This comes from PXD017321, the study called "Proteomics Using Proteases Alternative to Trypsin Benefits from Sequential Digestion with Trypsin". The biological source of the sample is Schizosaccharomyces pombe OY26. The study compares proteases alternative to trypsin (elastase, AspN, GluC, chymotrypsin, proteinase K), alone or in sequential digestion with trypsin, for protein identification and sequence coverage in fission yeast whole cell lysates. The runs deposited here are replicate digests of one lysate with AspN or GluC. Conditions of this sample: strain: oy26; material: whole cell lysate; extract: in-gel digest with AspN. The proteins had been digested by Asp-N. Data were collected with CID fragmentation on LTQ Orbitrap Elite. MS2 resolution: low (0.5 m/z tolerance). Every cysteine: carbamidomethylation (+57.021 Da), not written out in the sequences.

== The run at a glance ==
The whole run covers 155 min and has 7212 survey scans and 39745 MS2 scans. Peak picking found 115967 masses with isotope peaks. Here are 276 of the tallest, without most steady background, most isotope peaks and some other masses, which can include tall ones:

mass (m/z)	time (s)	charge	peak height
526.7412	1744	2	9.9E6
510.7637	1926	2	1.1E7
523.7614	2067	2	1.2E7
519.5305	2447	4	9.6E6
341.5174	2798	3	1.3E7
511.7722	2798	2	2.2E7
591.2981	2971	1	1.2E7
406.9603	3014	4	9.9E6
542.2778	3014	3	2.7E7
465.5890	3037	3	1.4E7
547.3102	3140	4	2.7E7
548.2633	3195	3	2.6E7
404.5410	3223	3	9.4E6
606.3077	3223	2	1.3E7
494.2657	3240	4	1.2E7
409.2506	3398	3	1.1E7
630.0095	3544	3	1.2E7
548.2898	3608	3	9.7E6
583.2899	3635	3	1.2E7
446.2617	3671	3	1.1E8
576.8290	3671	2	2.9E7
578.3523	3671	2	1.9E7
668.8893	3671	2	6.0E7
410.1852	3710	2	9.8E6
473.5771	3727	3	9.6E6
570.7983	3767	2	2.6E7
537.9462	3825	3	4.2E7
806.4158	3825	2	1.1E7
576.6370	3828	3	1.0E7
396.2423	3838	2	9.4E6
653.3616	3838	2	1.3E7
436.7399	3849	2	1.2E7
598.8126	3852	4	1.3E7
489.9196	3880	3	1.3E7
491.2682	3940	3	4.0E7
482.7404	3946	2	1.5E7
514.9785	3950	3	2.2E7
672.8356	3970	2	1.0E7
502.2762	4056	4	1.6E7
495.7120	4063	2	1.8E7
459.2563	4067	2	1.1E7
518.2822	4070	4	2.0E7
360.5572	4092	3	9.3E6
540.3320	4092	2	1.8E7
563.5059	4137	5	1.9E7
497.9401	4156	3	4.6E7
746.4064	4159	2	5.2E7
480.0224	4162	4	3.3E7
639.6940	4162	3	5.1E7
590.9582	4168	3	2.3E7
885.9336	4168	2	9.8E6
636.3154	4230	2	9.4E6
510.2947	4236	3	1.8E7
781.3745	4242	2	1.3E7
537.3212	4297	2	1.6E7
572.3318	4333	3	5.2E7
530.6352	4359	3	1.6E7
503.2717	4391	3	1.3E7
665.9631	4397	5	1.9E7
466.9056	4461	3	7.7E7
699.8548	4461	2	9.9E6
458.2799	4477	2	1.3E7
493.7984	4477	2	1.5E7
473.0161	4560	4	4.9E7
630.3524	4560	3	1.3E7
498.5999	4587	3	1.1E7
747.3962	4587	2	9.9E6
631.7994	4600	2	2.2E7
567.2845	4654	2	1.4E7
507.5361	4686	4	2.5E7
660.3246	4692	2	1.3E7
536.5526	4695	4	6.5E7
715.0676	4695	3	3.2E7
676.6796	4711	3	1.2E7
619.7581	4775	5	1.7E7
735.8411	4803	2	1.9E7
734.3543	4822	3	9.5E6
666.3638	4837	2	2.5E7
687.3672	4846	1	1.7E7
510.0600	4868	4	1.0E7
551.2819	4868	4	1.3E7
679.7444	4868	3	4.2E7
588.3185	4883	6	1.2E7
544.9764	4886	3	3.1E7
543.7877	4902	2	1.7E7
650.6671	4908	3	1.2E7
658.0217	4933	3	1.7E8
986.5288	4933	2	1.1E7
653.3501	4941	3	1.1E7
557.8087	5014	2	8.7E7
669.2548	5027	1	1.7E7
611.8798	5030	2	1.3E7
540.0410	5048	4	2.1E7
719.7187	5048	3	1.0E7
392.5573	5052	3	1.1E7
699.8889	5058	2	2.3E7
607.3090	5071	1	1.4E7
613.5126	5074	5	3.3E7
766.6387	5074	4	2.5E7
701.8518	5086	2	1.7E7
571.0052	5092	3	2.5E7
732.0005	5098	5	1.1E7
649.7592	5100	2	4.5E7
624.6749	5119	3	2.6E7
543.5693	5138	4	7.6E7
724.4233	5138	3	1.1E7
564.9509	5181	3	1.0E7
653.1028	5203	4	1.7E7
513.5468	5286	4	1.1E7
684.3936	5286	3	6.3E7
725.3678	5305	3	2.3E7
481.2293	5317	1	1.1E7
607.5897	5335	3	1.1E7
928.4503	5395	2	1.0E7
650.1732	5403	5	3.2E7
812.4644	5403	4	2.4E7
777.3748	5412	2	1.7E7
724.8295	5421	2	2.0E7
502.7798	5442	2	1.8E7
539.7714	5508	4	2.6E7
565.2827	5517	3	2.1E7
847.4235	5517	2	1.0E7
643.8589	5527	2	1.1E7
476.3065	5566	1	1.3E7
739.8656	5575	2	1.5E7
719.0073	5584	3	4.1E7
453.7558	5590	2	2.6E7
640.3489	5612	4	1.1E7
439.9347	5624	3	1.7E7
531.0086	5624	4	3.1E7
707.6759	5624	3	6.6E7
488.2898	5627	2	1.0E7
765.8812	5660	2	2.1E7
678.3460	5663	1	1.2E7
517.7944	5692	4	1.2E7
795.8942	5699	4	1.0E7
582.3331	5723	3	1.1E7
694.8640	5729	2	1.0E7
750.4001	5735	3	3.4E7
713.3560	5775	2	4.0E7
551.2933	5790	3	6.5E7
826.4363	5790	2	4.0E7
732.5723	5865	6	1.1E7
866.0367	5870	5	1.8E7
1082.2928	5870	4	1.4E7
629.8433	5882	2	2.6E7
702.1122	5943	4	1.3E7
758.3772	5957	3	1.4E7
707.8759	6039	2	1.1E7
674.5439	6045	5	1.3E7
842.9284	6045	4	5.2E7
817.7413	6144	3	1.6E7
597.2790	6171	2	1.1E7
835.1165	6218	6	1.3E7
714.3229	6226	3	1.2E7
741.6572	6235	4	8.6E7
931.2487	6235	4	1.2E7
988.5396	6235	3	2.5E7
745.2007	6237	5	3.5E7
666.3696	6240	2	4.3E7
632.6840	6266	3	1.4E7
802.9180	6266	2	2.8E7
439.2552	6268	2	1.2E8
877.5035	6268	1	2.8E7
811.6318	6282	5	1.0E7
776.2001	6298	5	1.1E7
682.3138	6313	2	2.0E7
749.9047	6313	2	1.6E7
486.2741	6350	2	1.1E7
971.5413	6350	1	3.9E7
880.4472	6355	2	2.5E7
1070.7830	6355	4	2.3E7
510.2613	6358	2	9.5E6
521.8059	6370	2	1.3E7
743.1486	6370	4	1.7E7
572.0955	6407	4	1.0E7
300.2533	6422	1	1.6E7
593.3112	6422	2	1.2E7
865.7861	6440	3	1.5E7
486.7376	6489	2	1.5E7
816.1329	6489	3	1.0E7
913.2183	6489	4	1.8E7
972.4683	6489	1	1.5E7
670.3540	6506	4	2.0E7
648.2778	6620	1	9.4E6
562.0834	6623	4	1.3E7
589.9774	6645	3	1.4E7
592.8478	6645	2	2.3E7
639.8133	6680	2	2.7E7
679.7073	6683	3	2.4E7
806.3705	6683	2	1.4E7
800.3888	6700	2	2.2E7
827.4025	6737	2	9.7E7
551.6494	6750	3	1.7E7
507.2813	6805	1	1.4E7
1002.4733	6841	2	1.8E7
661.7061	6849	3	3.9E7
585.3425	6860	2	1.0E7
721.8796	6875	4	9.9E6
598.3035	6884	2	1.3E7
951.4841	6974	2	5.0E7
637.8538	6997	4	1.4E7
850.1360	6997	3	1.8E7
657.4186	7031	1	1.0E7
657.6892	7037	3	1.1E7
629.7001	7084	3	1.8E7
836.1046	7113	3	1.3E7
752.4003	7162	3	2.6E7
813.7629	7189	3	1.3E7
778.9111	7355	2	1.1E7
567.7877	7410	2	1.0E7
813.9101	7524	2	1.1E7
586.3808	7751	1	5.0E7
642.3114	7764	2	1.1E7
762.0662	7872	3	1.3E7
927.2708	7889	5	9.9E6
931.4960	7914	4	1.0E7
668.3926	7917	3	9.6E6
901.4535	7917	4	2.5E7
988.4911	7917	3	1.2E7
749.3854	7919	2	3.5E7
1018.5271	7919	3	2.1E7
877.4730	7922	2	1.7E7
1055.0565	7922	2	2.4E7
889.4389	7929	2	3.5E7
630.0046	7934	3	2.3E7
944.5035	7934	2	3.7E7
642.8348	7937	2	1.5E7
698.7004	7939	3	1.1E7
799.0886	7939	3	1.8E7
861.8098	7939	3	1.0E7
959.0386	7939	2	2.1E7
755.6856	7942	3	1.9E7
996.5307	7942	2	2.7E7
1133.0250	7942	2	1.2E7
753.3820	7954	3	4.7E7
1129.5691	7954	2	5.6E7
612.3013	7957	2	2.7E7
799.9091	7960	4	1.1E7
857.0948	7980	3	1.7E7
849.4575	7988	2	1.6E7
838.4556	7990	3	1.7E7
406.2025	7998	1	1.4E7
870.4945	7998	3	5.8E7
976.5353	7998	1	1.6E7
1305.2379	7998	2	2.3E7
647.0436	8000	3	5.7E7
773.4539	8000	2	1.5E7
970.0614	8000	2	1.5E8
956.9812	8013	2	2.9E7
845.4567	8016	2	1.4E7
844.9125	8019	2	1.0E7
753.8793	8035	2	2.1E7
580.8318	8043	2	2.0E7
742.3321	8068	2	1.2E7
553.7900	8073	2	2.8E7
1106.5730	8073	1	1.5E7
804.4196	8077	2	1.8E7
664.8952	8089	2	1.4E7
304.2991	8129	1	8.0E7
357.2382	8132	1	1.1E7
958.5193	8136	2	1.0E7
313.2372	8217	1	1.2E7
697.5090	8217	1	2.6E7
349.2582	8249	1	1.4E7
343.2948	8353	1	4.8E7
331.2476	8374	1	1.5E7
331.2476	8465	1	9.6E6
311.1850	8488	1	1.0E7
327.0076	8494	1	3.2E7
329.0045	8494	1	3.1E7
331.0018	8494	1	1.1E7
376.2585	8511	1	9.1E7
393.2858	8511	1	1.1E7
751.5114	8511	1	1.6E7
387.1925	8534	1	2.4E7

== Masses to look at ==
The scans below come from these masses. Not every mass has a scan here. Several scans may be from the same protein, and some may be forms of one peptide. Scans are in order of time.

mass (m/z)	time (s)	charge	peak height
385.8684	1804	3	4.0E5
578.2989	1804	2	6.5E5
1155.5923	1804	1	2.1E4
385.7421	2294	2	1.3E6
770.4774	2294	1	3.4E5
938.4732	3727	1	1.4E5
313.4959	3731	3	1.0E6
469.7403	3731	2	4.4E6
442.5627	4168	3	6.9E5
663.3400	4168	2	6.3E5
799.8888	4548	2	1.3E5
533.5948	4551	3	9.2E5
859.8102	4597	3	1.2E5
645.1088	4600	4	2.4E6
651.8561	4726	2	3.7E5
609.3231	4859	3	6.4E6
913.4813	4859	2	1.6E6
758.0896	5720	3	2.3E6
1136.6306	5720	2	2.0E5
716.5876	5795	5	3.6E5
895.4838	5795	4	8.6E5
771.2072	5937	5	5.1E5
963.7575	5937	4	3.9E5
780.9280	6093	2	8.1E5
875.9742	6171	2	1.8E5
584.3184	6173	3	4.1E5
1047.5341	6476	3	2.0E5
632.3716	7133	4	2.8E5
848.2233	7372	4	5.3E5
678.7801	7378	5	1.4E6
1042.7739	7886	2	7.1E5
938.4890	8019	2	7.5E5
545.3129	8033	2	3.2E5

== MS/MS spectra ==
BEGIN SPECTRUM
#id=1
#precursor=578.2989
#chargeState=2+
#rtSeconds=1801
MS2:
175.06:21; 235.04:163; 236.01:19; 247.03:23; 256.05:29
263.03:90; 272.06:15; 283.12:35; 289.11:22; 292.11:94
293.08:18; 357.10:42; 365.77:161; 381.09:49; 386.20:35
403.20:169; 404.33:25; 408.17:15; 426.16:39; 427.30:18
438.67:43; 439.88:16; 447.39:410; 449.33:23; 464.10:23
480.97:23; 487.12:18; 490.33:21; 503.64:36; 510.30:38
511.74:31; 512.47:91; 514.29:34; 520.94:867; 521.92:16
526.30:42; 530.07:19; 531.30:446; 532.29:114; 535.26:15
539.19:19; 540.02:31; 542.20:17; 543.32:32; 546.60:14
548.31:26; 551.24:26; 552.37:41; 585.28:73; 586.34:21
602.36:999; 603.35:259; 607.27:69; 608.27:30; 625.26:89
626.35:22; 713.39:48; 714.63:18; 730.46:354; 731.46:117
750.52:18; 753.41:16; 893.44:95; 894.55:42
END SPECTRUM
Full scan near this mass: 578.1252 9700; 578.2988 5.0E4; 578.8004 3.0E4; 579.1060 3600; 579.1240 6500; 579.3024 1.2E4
Fragment ions: 175.06 y1, 235.04 a2, 263.03 b2, 289.11 y2, 365.77 y6 2+, 386.20 y3-NH3, 403.20 y3, 404.33 y3 iso1, 408.17 b3-H2O, 426.16 b3, 447.39 y7 2+, 514.29 y4-NH3, 520.94 y8 2+, 526.30 a4, 531.30 y4, 532.29 y4 iso1, 585.28 y5-NH3, 586.34 y5-NH3 iso1, 602.36 y5, 603.35 y5 iso1, 607.27 b5-H2O, 625.26 b5, 626.35 b5 iso1, 713.39 y6-NH3, 730.46 y6, 731.46 y6 iso1, 753.41 b6, 893.44 y7, 894.55 y7 iso1
Proposed peptides:
* DFYKAKNNR	0.99
Protein: Transaldolase (tal1, O42700)

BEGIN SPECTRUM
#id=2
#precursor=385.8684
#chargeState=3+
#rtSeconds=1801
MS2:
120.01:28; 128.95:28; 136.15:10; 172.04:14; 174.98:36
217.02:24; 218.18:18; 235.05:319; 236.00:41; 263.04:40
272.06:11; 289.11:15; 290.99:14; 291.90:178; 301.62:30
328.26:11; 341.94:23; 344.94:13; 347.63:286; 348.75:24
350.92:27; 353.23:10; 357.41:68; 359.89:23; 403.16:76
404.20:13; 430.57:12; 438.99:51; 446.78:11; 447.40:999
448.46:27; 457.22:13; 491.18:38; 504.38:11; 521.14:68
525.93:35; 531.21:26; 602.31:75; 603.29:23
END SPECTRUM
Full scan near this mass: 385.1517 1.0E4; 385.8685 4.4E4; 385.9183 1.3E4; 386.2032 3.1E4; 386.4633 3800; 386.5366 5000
The same neutral mass as scan 1, at another charge and at about the same time. The peaks in common include scan 1's b2, y1, y3, y4, y5 and y7 2+.
Fragment ions: 120.01 immonium F, 174.98 y1, 235.05 a2, 263.04 b2, 301.62 y5 2+, 347.63 y8 3+, 403.16 y3, 404.20 y3 iso1, 447.40 y7 2+, 491.18 b8 2+, 531.21 y4, 602.31 y5, 603.29 y5 iso1
Proposed peptides:
* DFYKAKNNR	0.99
Protein: Transaldolase (tal1, O42700)

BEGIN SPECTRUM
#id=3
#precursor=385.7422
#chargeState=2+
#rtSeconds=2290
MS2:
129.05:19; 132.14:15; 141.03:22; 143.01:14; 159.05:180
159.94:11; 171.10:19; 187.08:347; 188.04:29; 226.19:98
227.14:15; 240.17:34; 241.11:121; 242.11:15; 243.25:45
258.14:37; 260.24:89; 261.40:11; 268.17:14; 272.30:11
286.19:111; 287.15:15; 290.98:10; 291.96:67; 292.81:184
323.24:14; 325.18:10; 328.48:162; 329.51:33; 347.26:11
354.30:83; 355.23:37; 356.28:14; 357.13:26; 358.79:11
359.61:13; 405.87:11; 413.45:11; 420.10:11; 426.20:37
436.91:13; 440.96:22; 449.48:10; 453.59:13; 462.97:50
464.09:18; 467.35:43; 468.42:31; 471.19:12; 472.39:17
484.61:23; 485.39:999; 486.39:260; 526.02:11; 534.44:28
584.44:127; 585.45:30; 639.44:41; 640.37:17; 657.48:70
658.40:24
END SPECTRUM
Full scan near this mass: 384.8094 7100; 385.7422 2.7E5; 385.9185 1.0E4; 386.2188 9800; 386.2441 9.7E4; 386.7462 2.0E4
Fragment ions: 159.05 a2, 187.08 b2, 258.14 a3, 260.24 y2, 286.19 b3, 292.81 y5 2+, 328.48 y6 2+, 467.35 y4-H2O, 485.39 y4, 486.39 y4 iso1, 584.44 y5, 585.45 y5 iso1, 639.44 b6, 640.37 b6 iso1
Proposed peptides:
* DAVPKKL	0.99
Protein: Transaldolase (tal1, O42700)

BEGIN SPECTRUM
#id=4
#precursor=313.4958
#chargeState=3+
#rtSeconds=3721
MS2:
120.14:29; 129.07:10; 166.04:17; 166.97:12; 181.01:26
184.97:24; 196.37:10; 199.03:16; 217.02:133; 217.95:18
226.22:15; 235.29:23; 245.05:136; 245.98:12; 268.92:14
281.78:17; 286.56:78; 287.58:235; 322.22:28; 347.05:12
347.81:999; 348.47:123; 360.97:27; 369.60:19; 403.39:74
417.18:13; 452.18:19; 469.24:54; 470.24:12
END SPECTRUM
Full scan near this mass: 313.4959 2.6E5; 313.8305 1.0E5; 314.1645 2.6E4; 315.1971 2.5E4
Fragment ions: 120.14 immonium F, 217.02 a2, 235.29 y3 2+, 245.05 b2, 322.22 y2, 347.81 y5 2+, 403.39 y6-H2O 2+, 469.24 y3
Proposed peptides:
* DEPKFRF	0.99
Protein: Transaldolase (tal1, O42700)

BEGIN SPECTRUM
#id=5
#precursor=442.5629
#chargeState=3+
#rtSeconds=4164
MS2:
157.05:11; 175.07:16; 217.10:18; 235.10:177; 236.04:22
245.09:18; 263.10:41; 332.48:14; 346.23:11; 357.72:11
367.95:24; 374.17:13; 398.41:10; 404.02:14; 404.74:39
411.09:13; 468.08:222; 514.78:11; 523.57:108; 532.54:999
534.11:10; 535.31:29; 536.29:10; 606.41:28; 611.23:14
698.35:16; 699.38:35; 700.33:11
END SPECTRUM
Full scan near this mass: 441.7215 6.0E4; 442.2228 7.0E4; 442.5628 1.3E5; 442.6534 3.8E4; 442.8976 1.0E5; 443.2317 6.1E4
Fragment ions: 235.10 a2, 263.10 b2, 367.95 y6 2+, 468.08 y8 2+, 523.57 y9-H2O 2+, 532.54 y9 2+, 535.31 y4, 536.29 y4 iso1
Proposed peptides:
* DFESIAKYKPQ	0.99
Protein: Transaldolase (tal1, O42700)

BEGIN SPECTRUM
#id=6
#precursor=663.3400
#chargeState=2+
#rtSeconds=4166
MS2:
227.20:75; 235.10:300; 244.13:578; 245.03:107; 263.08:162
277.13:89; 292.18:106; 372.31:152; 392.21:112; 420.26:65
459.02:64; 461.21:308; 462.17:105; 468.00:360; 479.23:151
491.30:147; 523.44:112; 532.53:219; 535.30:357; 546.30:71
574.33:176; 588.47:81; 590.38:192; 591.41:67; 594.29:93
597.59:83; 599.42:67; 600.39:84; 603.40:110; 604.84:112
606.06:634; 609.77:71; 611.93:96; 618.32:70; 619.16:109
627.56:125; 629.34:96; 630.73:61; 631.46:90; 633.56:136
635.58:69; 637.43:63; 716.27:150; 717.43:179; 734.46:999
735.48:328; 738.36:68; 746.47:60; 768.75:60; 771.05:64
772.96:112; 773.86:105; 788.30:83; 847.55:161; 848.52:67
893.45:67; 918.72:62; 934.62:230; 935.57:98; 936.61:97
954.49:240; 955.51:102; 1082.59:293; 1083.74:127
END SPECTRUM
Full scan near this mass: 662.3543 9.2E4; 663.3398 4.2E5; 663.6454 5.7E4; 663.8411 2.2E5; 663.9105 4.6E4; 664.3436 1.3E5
The same neutral mass as scan 5, at another charge and at about the same time. The peaks in common include that scan's b2, y4, y8 2+ and y9 2+.
Fragment ions: 227.20 y2-NH3, 235.10 a2, 244.13 y2, 263.08 b2, 372.31 y3, 392.21 b3, 461.21 b4-H2O, 462.17 b4-H2O iso1, 468.00 y8 2+, 479.23 b4, 532.53 y9 2+, 535.30 y4, 574.33 b5-H2O, 590.38 b10 2+, 606.06 y10 2+, 717.43 y6-NH3, 734.46 y6, 735.48 y6 iso1, 847.55 y7, 848.52 y7 iso1, 934.62 y8, 935.57 y8 iso1, 954.49 b8, 955.51 b8 iso1, 1082.59 b9, 1083.74 b9 iso1
Proposed peptides:
* DFESIAKYKPQ	0.99
Protein: Transaldolase (tal1, O42700)

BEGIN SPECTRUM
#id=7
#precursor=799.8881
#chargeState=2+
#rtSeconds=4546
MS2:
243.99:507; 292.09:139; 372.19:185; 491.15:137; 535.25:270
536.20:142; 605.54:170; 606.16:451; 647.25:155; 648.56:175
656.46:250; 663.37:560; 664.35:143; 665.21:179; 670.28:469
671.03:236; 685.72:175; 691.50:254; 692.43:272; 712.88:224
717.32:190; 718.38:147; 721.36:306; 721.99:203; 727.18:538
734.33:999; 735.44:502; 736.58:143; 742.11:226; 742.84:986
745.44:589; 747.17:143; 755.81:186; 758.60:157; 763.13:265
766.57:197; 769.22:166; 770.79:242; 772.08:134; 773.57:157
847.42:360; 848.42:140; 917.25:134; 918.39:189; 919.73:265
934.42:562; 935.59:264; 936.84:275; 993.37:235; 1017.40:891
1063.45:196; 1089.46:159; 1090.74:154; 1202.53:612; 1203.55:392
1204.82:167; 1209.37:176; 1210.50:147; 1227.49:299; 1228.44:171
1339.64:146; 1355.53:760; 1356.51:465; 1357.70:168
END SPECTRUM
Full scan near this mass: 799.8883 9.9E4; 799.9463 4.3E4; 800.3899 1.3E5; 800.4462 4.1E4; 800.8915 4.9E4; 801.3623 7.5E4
Relative to scan 6, this peptide measures about 273.10 Da heavier. The peaks in common include scan 6's y2, y3, y4, y6, y7, y8 and y10 2+. Shifted by that mass: that scan's b3 to 665.21 (b6 here), b8 to 1227.49 (b11 here), b9 to 1355.53 (b12 here).
Fragment ions: 243.99 y2, 372.19 y3, 535.25 y4, 606.16 y10 2+, 647.25 b6-H2O, 663.37 y5 or y11 2+, 665.21 b6, 717.32 y6-NH3, 734.33 y6, 735.44 y6 iso1, 742.84 y13 2+, 847.42 y7, 848.42 y7 iso1, 918.39 b9-H2O, 934.42 y8, 935.59 y8 iso1, 1063.45 y9, 1209.37 b11-H2O, 1227.49 b11, 1228.44 b11 iso1, 1355.53 b12, 1356.51 b12 iso1
Proposed peptides:
* DTGDFESIAKYKPQ	0.99
Protein: Transaldolase (tal1, O42700)

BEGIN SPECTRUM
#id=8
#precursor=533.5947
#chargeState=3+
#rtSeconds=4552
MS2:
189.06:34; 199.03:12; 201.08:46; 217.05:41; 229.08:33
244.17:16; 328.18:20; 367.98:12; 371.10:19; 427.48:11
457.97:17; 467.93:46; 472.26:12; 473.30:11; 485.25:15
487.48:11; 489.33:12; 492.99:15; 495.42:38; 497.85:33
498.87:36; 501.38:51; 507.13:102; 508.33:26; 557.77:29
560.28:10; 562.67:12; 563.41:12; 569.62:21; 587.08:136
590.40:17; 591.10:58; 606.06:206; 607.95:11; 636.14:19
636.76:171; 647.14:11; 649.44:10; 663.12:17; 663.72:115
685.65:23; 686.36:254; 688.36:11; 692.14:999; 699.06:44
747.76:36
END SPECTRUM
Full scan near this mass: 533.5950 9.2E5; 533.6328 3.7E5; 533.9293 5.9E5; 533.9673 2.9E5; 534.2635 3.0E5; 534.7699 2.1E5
Fragment ions: 189.06 a2, 217.05 b2, 467.93 y8 2+, 495.42 y13 3+, 606.06 y10 2+, 663.72 y11 2+, 692.14 y12 2+
Proposed peptides:
* DTGDFESIAKYKPQ	0.90
Protein: Transaldolase (tal1, O42700)

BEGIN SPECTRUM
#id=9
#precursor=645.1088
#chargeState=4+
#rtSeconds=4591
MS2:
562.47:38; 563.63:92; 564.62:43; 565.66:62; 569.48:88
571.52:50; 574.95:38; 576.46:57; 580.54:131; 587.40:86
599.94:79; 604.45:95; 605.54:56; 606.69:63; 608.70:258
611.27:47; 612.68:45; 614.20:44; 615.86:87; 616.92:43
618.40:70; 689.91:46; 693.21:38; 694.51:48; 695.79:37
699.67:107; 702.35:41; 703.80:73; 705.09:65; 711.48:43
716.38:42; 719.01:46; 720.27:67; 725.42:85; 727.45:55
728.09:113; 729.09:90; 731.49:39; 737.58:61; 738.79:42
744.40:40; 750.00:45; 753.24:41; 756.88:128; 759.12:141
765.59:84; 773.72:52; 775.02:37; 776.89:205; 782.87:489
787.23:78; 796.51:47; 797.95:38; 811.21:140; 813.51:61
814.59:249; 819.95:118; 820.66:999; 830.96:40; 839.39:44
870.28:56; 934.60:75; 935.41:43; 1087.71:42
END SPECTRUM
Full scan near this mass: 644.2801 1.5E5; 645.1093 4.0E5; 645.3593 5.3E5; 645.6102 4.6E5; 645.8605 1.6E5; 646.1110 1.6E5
Fragment ions: 580.54 b17 3+, 756.88 b15 2+, 776.89 y14 2+, 782.87 b22 3+, 820.66 y15 2+, 839.39 y7
Proposed peptides:
* DAVPKKLDASKASSLNLEKVSYLT	0.99
Protein: Transaldolase (tal1, O42700)

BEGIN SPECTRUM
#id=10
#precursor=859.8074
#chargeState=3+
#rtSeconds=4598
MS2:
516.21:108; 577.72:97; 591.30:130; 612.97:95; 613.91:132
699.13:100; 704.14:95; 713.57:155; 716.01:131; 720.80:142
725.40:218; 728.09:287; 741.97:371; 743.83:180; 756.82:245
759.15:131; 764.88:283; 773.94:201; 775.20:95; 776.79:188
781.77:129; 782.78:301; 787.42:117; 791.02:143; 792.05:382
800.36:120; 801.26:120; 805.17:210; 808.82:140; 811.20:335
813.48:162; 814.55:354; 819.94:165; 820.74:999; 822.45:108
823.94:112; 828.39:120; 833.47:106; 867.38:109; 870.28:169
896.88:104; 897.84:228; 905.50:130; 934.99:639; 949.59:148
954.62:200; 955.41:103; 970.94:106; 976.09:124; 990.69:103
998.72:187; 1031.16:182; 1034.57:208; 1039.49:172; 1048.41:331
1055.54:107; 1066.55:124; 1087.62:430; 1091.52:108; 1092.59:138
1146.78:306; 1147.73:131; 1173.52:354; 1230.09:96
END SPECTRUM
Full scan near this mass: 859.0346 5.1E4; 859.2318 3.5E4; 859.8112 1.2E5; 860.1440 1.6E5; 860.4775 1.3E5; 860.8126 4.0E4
Fragment ions: 612.97 b12 2+, 782.78 b22 3+, 813.48 b16 2+, 820.74 y15 2+, 822.45 y7-NH3, 867.38 b8, 870.28 b17 2+, 934.99 b18 2+, 998.72 b19 2+, 1048.41 b20 2+, 1066.55 y9, 1091.52 b21 2+, 1146.78 y21 2+, 1173.52 b22 2+
Proposed peptides:
* DAVPKKLDASKASSLNLEKVSYLT	0.99
Protein: Transaldolase (tal1, O42700)

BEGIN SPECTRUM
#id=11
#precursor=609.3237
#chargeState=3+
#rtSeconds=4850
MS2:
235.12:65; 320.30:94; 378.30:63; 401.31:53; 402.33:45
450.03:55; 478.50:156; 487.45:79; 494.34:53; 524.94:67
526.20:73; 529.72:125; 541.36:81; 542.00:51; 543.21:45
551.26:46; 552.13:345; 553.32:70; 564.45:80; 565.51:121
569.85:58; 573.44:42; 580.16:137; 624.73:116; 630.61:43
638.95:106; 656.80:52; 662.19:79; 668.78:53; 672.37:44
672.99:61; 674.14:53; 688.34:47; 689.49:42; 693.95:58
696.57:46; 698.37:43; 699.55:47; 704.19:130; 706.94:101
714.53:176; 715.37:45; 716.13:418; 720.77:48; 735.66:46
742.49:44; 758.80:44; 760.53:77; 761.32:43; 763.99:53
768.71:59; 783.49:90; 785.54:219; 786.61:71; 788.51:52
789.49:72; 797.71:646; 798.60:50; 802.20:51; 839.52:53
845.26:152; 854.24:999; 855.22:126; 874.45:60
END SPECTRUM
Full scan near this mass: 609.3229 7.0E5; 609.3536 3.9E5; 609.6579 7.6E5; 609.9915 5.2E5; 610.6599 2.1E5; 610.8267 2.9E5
Fragment ions: 706.94 b14-H2O 2+, 716.13 b14 2+, 760.53 b8, 797.71 b15 2+, 839.52 y7, 854.24 b16 2+, 874.45 b9
Proposed peptides:
* DASKASSLNLEKVSYLT	0.99
Protein: Transaldolase (tal1, O42700)

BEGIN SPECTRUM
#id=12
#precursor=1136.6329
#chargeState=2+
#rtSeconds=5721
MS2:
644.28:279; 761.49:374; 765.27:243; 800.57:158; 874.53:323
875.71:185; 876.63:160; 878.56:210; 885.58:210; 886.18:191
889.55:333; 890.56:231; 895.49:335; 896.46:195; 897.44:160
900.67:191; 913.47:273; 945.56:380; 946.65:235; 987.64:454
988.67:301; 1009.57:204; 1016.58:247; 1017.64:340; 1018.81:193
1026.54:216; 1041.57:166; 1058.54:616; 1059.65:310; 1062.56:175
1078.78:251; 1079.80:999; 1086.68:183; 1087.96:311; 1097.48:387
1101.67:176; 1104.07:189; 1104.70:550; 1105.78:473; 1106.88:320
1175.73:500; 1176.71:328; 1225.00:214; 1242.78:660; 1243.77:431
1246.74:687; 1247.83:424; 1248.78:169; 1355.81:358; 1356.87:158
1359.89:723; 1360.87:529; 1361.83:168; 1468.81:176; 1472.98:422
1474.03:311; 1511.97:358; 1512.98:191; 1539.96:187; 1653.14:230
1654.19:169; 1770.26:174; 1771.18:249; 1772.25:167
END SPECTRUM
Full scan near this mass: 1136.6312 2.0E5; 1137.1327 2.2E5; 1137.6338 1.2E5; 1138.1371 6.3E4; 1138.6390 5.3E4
Fragment ions: 761.49 y7, 800.57 b8, 885.58 y17 2+ or a9, 889.55 y8, 890.56 y8 iso1, 895.49 b9-H2O, 913.47 b9, 1009.57 b10-NH3, 1017.64 y9, 1018.81 y9 iso1, 1026.54 b10, 1086.68 y10-H2O, 1104.70 y10, 1105.78 y10 iso1, 1175.73 y11, 1176.71 y11 iso1, 1246.74 y12, 1247.83 y12 iso1, 1359.89 y13, 1360.87 y13 iso1, 1472.98 y14, 1474.03 y14 iso1, 1511.97 b15, 1512.98 b15 iso1
Proposed peptides:
* DATTNPSLILAASKKPQYAALV	0.90
Protein: Transaldolase (tal1, O42700)

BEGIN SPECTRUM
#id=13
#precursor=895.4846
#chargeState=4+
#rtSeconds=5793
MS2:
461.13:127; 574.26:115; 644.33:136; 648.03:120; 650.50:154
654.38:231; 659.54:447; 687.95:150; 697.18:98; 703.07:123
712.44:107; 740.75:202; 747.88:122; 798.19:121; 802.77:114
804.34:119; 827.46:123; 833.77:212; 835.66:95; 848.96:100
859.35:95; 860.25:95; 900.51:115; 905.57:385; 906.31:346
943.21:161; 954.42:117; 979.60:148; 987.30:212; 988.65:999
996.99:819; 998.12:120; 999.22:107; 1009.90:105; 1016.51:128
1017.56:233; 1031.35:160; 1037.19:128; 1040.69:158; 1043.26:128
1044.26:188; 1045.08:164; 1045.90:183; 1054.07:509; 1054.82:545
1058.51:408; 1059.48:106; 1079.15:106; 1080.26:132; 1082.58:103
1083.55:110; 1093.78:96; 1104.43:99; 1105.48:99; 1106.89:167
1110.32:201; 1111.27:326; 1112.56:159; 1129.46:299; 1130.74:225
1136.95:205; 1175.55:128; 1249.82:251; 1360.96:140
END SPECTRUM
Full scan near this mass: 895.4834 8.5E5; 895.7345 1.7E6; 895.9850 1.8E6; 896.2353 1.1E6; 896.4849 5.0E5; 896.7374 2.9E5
Fragment ions: 461.13 b4-H2O, 574.26 b5-H2O, 654.38 b11 2+, 798.19 b14 2+, 905.57 b16 2+, 954.42 b8, 988.65 b18-H2O 2+, 996.99 y28 3+ or b18 2+, 1017.56 y9, 1054.07 b19 2+, 1079.15 y21 2+, 1082.58 b9, 1136.95 y22 2+, 1175.55 y11
Proposed peptides:
* DFESIAKYKPQDATTNPSLILAASKKPQYAALV	0.90
Protein: Transaldolase (tal1, O42700)

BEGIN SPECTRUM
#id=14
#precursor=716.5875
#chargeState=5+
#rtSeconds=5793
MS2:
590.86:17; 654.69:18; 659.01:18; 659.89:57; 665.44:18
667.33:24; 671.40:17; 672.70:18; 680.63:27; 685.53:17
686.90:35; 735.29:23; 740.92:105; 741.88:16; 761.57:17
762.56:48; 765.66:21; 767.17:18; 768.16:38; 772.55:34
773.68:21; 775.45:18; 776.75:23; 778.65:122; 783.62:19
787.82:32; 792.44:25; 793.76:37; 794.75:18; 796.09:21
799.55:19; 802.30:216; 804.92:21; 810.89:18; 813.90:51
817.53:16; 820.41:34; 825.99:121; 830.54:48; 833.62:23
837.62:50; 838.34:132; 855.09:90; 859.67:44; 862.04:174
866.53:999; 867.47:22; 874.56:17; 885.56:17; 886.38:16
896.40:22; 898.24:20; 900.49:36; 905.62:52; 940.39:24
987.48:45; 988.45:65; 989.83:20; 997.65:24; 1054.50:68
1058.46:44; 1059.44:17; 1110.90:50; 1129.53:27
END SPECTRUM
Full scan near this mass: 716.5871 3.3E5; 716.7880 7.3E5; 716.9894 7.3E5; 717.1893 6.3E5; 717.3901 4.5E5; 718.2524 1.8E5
Fragment ions: 740.92 b20 3+, 778.65 b21 3+, 802.30 b22 3+, 825.99 b23 3+, 855.09 b24 3+, 905.62 b16 2+, 997.65 b18 2+
Proposed peptides:
* DFESIAKYKPQDATTNPSLILAASKKPQYAALV	0.90
Protein: Transaldolase (tal1, O42700)

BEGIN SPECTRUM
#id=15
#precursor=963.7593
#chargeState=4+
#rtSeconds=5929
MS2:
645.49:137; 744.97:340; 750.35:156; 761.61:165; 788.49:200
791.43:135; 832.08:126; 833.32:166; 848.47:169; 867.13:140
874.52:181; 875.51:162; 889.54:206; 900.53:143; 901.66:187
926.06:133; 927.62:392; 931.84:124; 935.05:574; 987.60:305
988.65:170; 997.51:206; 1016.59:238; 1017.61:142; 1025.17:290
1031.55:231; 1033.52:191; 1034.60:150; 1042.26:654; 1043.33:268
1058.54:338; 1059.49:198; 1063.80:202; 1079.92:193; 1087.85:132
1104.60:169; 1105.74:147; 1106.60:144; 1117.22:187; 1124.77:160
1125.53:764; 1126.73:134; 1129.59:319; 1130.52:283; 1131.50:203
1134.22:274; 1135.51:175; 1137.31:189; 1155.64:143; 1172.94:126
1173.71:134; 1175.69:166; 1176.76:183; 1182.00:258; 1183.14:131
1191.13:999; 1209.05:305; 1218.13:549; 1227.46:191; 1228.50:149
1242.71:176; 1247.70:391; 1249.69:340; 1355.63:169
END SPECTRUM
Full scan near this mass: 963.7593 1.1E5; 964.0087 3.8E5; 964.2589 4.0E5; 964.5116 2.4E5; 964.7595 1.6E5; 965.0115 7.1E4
Against scan 13, this peptide measures about 273.10 Da heavier. Shared peaks include scan 13's y11. Shifted by that mass, divided by the ion's charge: that scan's b8 to 1227.46 (b11 here), b9 to 1355.63 (b12 here), b16 2+ to 1042.26 (b19 2+ here).
Fragment ions: 761.61 y7, 889.54 y8, 1042.26 b19 2+, 1104.60 y10, 1105.74 y10 iso1, 1134.22 b21 2+, 1175.69 y11, 1227.46 b11, 1228.50 b11 iso1, 1249.69 y24 2+, 1355.63 b12
Proposed peptides:
* DTGDFESIAKYKPQDATTNPSLILAASKKPQYAALV	0.90
Protein: Transaldolase (tal1, O42700)

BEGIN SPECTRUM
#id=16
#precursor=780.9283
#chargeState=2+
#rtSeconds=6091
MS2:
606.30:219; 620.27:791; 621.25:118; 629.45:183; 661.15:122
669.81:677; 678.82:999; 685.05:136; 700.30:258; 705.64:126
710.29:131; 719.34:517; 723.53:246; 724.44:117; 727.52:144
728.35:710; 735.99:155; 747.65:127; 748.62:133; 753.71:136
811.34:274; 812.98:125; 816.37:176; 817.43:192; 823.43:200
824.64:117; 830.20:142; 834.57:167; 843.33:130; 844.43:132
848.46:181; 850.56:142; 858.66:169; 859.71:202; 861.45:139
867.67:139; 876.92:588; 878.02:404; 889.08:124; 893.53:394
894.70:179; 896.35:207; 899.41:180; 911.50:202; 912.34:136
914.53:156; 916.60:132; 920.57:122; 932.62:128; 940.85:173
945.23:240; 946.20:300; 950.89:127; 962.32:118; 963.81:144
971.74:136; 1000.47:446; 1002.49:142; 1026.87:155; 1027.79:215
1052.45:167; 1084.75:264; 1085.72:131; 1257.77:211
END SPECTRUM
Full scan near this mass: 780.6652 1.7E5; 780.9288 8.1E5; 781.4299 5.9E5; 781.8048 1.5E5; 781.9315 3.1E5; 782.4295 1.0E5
Fragment ions: 678.82 b13 2+, 700.30 b6, 728.35 b14 2+, 811.34 b7-NH3, 861.45 y9, 899.41 b8, 1000.47 b9, 1257.77 b12
Proposed peptides:
* [+42.0106]-SSLEQLKATGTVVVS	0.90
Protein: Transaldolase (tal1, O42700)

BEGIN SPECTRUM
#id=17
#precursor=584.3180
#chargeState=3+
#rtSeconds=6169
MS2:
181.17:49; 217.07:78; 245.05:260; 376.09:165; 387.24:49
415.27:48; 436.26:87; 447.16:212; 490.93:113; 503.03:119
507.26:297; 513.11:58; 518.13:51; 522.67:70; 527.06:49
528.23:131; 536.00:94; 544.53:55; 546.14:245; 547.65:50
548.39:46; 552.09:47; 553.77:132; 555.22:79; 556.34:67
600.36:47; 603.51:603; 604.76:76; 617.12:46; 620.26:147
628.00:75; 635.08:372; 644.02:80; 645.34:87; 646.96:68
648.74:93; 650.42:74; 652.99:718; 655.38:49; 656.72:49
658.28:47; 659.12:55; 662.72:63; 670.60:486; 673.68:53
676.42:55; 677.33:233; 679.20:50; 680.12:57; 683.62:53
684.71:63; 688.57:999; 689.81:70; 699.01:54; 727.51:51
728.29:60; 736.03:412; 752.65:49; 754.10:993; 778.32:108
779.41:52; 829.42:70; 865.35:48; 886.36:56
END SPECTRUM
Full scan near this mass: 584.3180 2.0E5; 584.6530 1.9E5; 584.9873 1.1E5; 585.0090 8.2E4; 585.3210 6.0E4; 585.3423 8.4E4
Fragment ions: 217.07 a2, 245.05 b2, 376.09 b3, 436.26 y4, 447.16 b4, 503.03 y15 3+, 507.26 y5, 528.23 b5-H2O, 546.14 b5 or y16 3+, 553.77 y11 2+, 603.51 y12 2+, 620.26 y6, 645.34 b6, 652.99 y13 2+, 658.28 b13 2+, 677.33 y7, 688.57 y14 2+, 754.10 y15 2+, 778.32 y8, 779.41 y8 iso1, 886.36 b8
Proposed peptides:
* DEMAVVKLSTGIAAFAK	0.99
Protein: Transaldolase (tal1, O42700)

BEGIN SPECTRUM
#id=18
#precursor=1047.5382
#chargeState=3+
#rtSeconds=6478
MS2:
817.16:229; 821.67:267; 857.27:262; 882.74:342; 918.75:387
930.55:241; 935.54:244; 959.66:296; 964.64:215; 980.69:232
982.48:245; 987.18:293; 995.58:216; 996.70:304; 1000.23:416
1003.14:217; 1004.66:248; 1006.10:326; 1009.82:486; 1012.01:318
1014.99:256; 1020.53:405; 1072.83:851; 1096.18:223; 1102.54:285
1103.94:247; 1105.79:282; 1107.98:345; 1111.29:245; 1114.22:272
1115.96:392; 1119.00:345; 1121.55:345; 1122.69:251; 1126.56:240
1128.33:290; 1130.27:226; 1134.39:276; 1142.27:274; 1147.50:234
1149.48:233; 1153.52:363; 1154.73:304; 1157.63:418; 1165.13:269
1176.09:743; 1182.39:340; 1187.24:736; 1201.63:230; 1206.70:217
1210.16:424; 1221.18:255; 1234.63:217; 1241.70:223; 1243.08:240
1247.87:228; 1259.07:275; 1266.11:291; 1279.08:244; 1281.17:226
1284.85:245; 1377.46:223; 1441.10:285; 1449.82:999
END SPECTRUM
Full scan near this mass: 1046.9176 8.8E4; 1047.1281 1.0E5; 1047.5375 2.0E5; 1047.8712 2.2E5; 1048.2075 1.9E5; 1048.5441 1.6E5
Fragment ions: 982.48 b9-H2O, 1121.55 y21 2+, 1147.50 b22 2+, 1221.18 y23 2+
Proposed peptides:
* [+42.0106]-SSLEQLKATGTVVVSDTGDFESIAKYKPQ	0.55
* none of these	0.45
Protein: Transaldolase (tal1, O42700), if the peptide is right

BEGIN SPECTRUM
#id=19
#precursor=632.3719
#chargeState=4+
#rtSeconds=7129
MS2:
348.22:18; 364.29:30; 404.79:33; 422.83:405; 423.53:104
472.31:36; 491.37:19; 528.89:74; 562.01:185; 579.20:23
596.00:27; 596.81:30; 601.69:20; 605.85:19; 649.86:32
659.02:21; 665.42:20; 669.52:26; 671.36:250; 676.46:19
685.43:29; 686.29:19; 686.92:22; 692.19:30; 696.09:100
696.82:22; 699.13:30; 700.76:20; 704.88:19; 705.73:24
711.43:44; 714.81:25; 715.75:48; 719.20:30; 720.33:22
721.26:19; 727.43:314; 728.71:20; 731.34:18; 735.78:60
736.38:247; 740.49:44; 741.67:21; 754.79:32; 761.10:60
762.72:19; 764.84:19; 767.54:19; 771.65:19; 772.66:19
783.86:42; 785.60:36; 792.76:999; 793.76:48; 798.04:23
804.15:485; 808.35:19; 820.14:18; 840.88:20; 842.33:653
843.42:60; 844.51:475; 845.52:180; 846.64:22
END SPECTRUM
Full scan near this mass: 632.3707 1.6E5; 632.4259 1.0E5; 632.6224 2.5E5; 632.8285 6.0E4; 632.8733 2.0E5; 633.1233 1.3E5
Fragment ions: 422.83 y8 2+, 562.01 b15 3+, 736.38 b13 2+, 740.49 b6, 792.76 b14 2+, 804.15 b22 3+, 842.33 b15 2+, 844.51 y8, 845.52 y8 iso1
Proposed peptides:
* DRLLIEFGTKILAIVPGRVSTEV	0.99
Protein: Transaldolase (tal1, O42700)

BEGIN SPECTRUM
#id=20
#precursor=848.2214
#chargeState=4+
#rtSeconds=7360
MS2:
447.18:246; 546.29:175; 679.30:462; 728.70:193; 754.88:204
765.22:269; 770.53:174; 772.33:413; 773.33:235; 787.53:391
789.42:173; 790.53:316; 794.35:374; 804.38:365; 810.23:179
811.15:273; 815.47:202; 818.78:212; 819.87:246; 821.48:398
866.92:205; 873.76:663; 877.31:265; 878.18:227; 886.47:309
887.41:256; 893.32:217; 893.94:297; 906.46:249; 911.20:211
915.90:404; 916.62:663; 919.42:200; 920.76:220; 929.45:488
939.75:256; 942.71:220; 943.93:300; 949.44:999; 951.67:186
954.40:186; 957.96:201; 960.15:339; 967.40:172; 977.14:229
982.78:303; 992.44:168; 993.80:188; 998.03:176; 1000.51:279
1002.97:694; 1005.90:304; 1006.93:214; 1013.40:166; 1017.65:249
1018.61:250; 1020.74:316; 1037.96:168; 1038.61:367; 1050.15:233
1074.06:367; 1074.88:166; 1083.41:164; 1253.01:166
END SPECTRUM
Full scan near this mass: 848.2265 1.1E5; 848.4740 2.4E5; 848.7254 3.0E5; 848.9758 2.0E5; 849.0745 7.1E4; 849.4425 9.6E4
Fragment ions: 447.18 b4, 546.29 b5, 772.33 y7, 866.92 b17 2+, 886.47 b8, 893.94 y16 2+, 929.45 y17 2+, 960.15 b19 2+, 1002.97 y18 2+, 1005.90 y29 3+, 1017.65 b20 2+, 1037.96 y19 2+, 1074.06 y20 2+, 1253.01 b24 2+ or y24 2+
Proposed peptides:
* DEMAVVKLSTGIAAFAKDADTLRTILKAKLEA	0.99
Protein: Transaldolase (tal1, O42700)

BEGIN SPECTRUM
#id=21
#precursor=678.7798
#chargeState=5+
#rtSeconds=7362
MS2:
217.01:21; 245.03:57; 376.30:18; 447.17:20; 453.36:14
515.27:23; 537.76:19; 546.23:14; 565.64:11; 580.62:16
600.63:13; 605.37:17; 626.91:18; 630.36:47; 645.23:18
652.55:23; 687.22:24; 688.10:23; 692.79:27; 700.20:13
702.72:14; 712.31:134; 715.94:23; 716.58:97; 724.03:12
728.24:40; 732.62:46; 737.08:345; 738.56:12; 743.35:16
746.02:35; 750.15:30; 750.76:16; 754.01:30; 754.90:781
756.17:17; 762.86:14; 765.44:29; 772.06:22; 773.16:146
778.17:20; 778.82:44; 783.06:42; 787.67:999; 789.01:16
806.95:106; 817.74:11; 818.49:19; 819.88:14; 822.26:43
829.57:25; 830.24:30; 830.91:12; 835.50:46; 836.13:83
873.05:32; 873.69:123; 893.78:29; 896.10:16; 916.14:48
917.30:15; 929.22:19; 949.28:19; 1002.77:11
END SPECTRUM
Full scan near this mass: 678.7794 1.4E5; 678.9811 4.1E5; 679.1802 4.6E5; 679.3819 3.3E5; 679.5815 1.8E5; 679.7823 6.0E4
Fragment ions: 217.01 a2, 245.03 b2, 712.31 b21 3+, 772.06 y14 2+, 773.16 y22 3+ or b7, 806.95 y23 3+, 873.69 b25 3+, 893.78 y16 2+
Proposed peptides:
* DEMAVVKLSTGIAAFAKDADTLRTILKAKLEA	0.99
Protein: Transaldolase (tal1, O42700)

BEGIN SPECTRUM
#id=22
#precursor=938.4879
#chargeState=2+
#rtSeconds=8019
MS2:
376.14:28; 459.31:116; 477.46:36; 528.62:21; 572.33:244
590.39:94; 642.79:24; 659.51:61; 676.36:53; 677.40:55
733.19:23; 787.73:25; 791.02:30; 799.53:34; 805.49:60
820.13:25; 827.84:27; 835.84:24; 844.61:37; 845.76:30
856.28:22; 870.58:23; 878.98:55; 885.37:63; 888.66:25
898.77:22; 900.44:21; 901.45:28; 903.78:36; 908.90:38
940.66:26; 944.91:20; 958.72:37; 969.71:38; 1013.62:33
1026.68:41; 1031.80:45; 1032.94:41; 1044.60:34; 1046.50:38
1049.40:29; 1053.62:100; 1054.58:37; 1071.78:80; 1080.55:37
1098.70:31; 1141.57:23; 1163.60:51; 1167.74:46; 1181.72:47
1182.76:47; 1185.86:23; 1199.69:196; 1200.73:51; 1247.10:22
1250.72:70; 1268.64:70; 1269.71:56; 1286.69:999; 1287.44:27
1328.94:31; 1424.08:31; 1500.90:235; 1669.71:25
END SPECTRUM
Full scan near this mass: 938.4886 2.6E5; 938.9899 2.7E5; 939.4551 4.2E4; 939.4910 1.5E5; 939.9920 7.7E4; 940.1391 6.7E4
Fragment ions: 376.14 b3, 459.31 b4-H2O, 572.33 b5-H2O, 590.39 b5, 676.36 y6, 677.40 b6, 805.49 y7, 900.44 y8-H2O, 901.45 y8-NH3, 940.66 b9-H2O, 958.72 b9, 1013.62 y9-H2O, 1053.62 b10-H2O, 1054.58 b10-H2O iso1, 1071.78 b10, 1181.72 y11-H2O, 1199.69 y11, 1200.73 b11, 1268.64 y12-H2O, 1286.69 y12, 1500.90 y14
Proposed peptides:
* DFLTISPALLEQLNNST	0.99
Protein: Transaldolase (tal1, O42700)

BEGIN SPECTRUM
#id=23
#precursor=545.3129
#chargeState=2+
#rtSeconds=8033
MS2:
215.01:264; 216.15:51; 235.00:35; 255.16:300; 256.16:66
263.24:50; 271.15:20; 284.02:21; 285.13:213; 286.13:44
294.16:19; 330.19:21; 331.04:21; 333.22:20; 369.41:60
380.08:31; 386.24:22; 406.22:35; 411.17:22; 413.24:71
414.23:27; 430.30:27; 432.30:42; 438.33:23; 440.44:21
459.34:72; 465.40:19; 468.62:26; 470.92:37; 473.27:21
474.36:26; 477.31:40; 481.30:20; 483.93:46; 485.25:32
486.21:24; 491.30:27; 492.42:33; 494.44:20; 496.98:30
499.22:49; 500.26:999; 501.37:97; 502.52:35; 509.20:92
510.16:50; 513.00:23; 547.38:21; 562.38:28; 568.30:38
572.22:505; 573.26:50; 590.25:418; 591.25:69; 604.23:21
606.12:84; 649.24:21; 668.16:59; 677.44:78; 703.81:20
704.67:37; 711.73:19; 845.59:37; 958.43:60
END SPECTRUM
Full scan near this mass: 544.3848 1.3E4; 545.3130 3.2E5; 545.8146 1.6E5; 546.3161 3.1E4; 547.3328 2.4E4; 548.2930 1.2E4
Relative to scan 22, the neutral mass is about 786.35 Da lighter. The peaks in common include that scan's b5, b6 and b9. Shifted by that mass: that scan's y11 to 413.24 (y4 here), y12 to 500.26 (y5 here).
Fragment ions: 235.00 a2, 413.24 y4, 414.23 y4 iso1, 477.31 b4, 500.26 y5, 501.37 y5 iso1, 572.22 b5-H2O, 573.26 b5-H2O iso1, 590.25 b5, 591.25 b5 iso1, 677.44 b6, 958.43 b9
Proposed peptides:
* DFLTISPALL	0.99
Protein: Transaldolase (tal1, O42700)

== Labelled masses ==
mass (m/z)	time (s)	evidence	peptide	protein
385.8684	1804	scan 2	DFYKAKNNR	tal1
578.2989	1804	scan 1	DFYKAKNNR	tal1
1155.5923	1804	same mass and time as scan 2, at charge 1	DFYKAKNNR	tal1
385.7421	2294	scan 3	DAVPKKL	tal1
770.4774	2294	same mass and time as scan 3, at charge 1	DAVPKKL	tal1
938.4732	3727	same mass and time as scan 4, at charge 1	DEPKFRF	tal1
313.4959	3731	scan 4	DEPKFRF	tal1
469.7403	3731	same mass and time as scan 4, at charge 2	DEPKFRF	tal1
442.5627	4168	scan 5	DFESIAKYKPQ	tal1
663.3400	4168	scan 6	DFESIAKYKPQ	tal1
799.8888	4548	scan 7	DTGDFESIAKYKPQ	tal1
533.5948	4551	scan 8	DTGDFESIAKYKPQ	tal1
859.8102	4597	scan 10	DAVPKKLDASKASSLNLEKVSYLT	tal1
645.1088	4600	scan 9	DAVPKKLDASKASSLNLEKVSYLT	tal1
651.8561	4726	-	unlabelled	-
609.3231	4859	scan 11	DASKASSLNLEKVSYLT	tal1
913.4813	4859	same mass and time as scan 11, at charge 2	DASKASSLNLEKVSYLT	tal1
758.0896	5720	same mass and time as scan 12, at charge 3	DATTNPSLILAASKKPQYAALV	tal1
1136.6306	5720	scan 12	DATTNPSLILAASKKPQYAALV	tal1
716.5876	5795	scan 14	DFESIAKYKPQDATTNPSLILAASKKPQYAALV	tal1
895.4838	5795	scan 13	DFESIAKYKPQDATTNPSLILAASKKPQYAALV	tal1
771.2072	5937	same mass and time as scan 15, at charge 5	DTGDFESIAKYKPQDATTNPSLILAASKKPQYAALV	tal1
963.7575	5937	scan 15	DTGDFESIAKYKPQDATTNPSLILAASKKPQYAALV	tal1
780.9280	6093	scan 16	[+42.0106]-SSLEQLKATGTVVVS	tal1
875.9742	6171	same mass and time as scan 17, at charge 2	DEMAVVKLSTGIAAFAK	tal1
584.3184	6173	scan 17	DEMAVVKLSTGIAAFAK	tal1
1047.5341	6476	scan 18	[+42.0106]-SSLEQLKATGTVVVSDTGDFESIAKYKPQ (uncertain)	tal1, if the peptide is right
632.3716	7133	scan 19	DRLLIEFGTKILAIVPGRVSTEV	tal1
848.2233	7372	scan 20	DEMAVVKLSTGIAAFAKDADTLRTILKAKLEA	tal1
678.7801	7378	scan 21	DEMAVVKLSTGIAAFAKDADTLRTILKAKLEA	tal1
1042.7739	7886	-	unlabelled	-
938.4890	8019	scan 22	DFLTISPALLEQLNNST	tal1
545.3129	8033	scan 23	DFLTISPALL	tal1

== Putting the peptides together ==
- Scans 1, 2, 3, 4, 5, 6, 7, 8, 9, 10, 11, 12, 13, 14, 15, 16, 17, 19, 20, 21, 22 and 23: 16 peptides of Transaldolase (tal1, O42700). These scans cover residues 2-52, 75-97, 184-192, 239-286 and 291-322 of its 322 residues. Scan 18 may belong here too.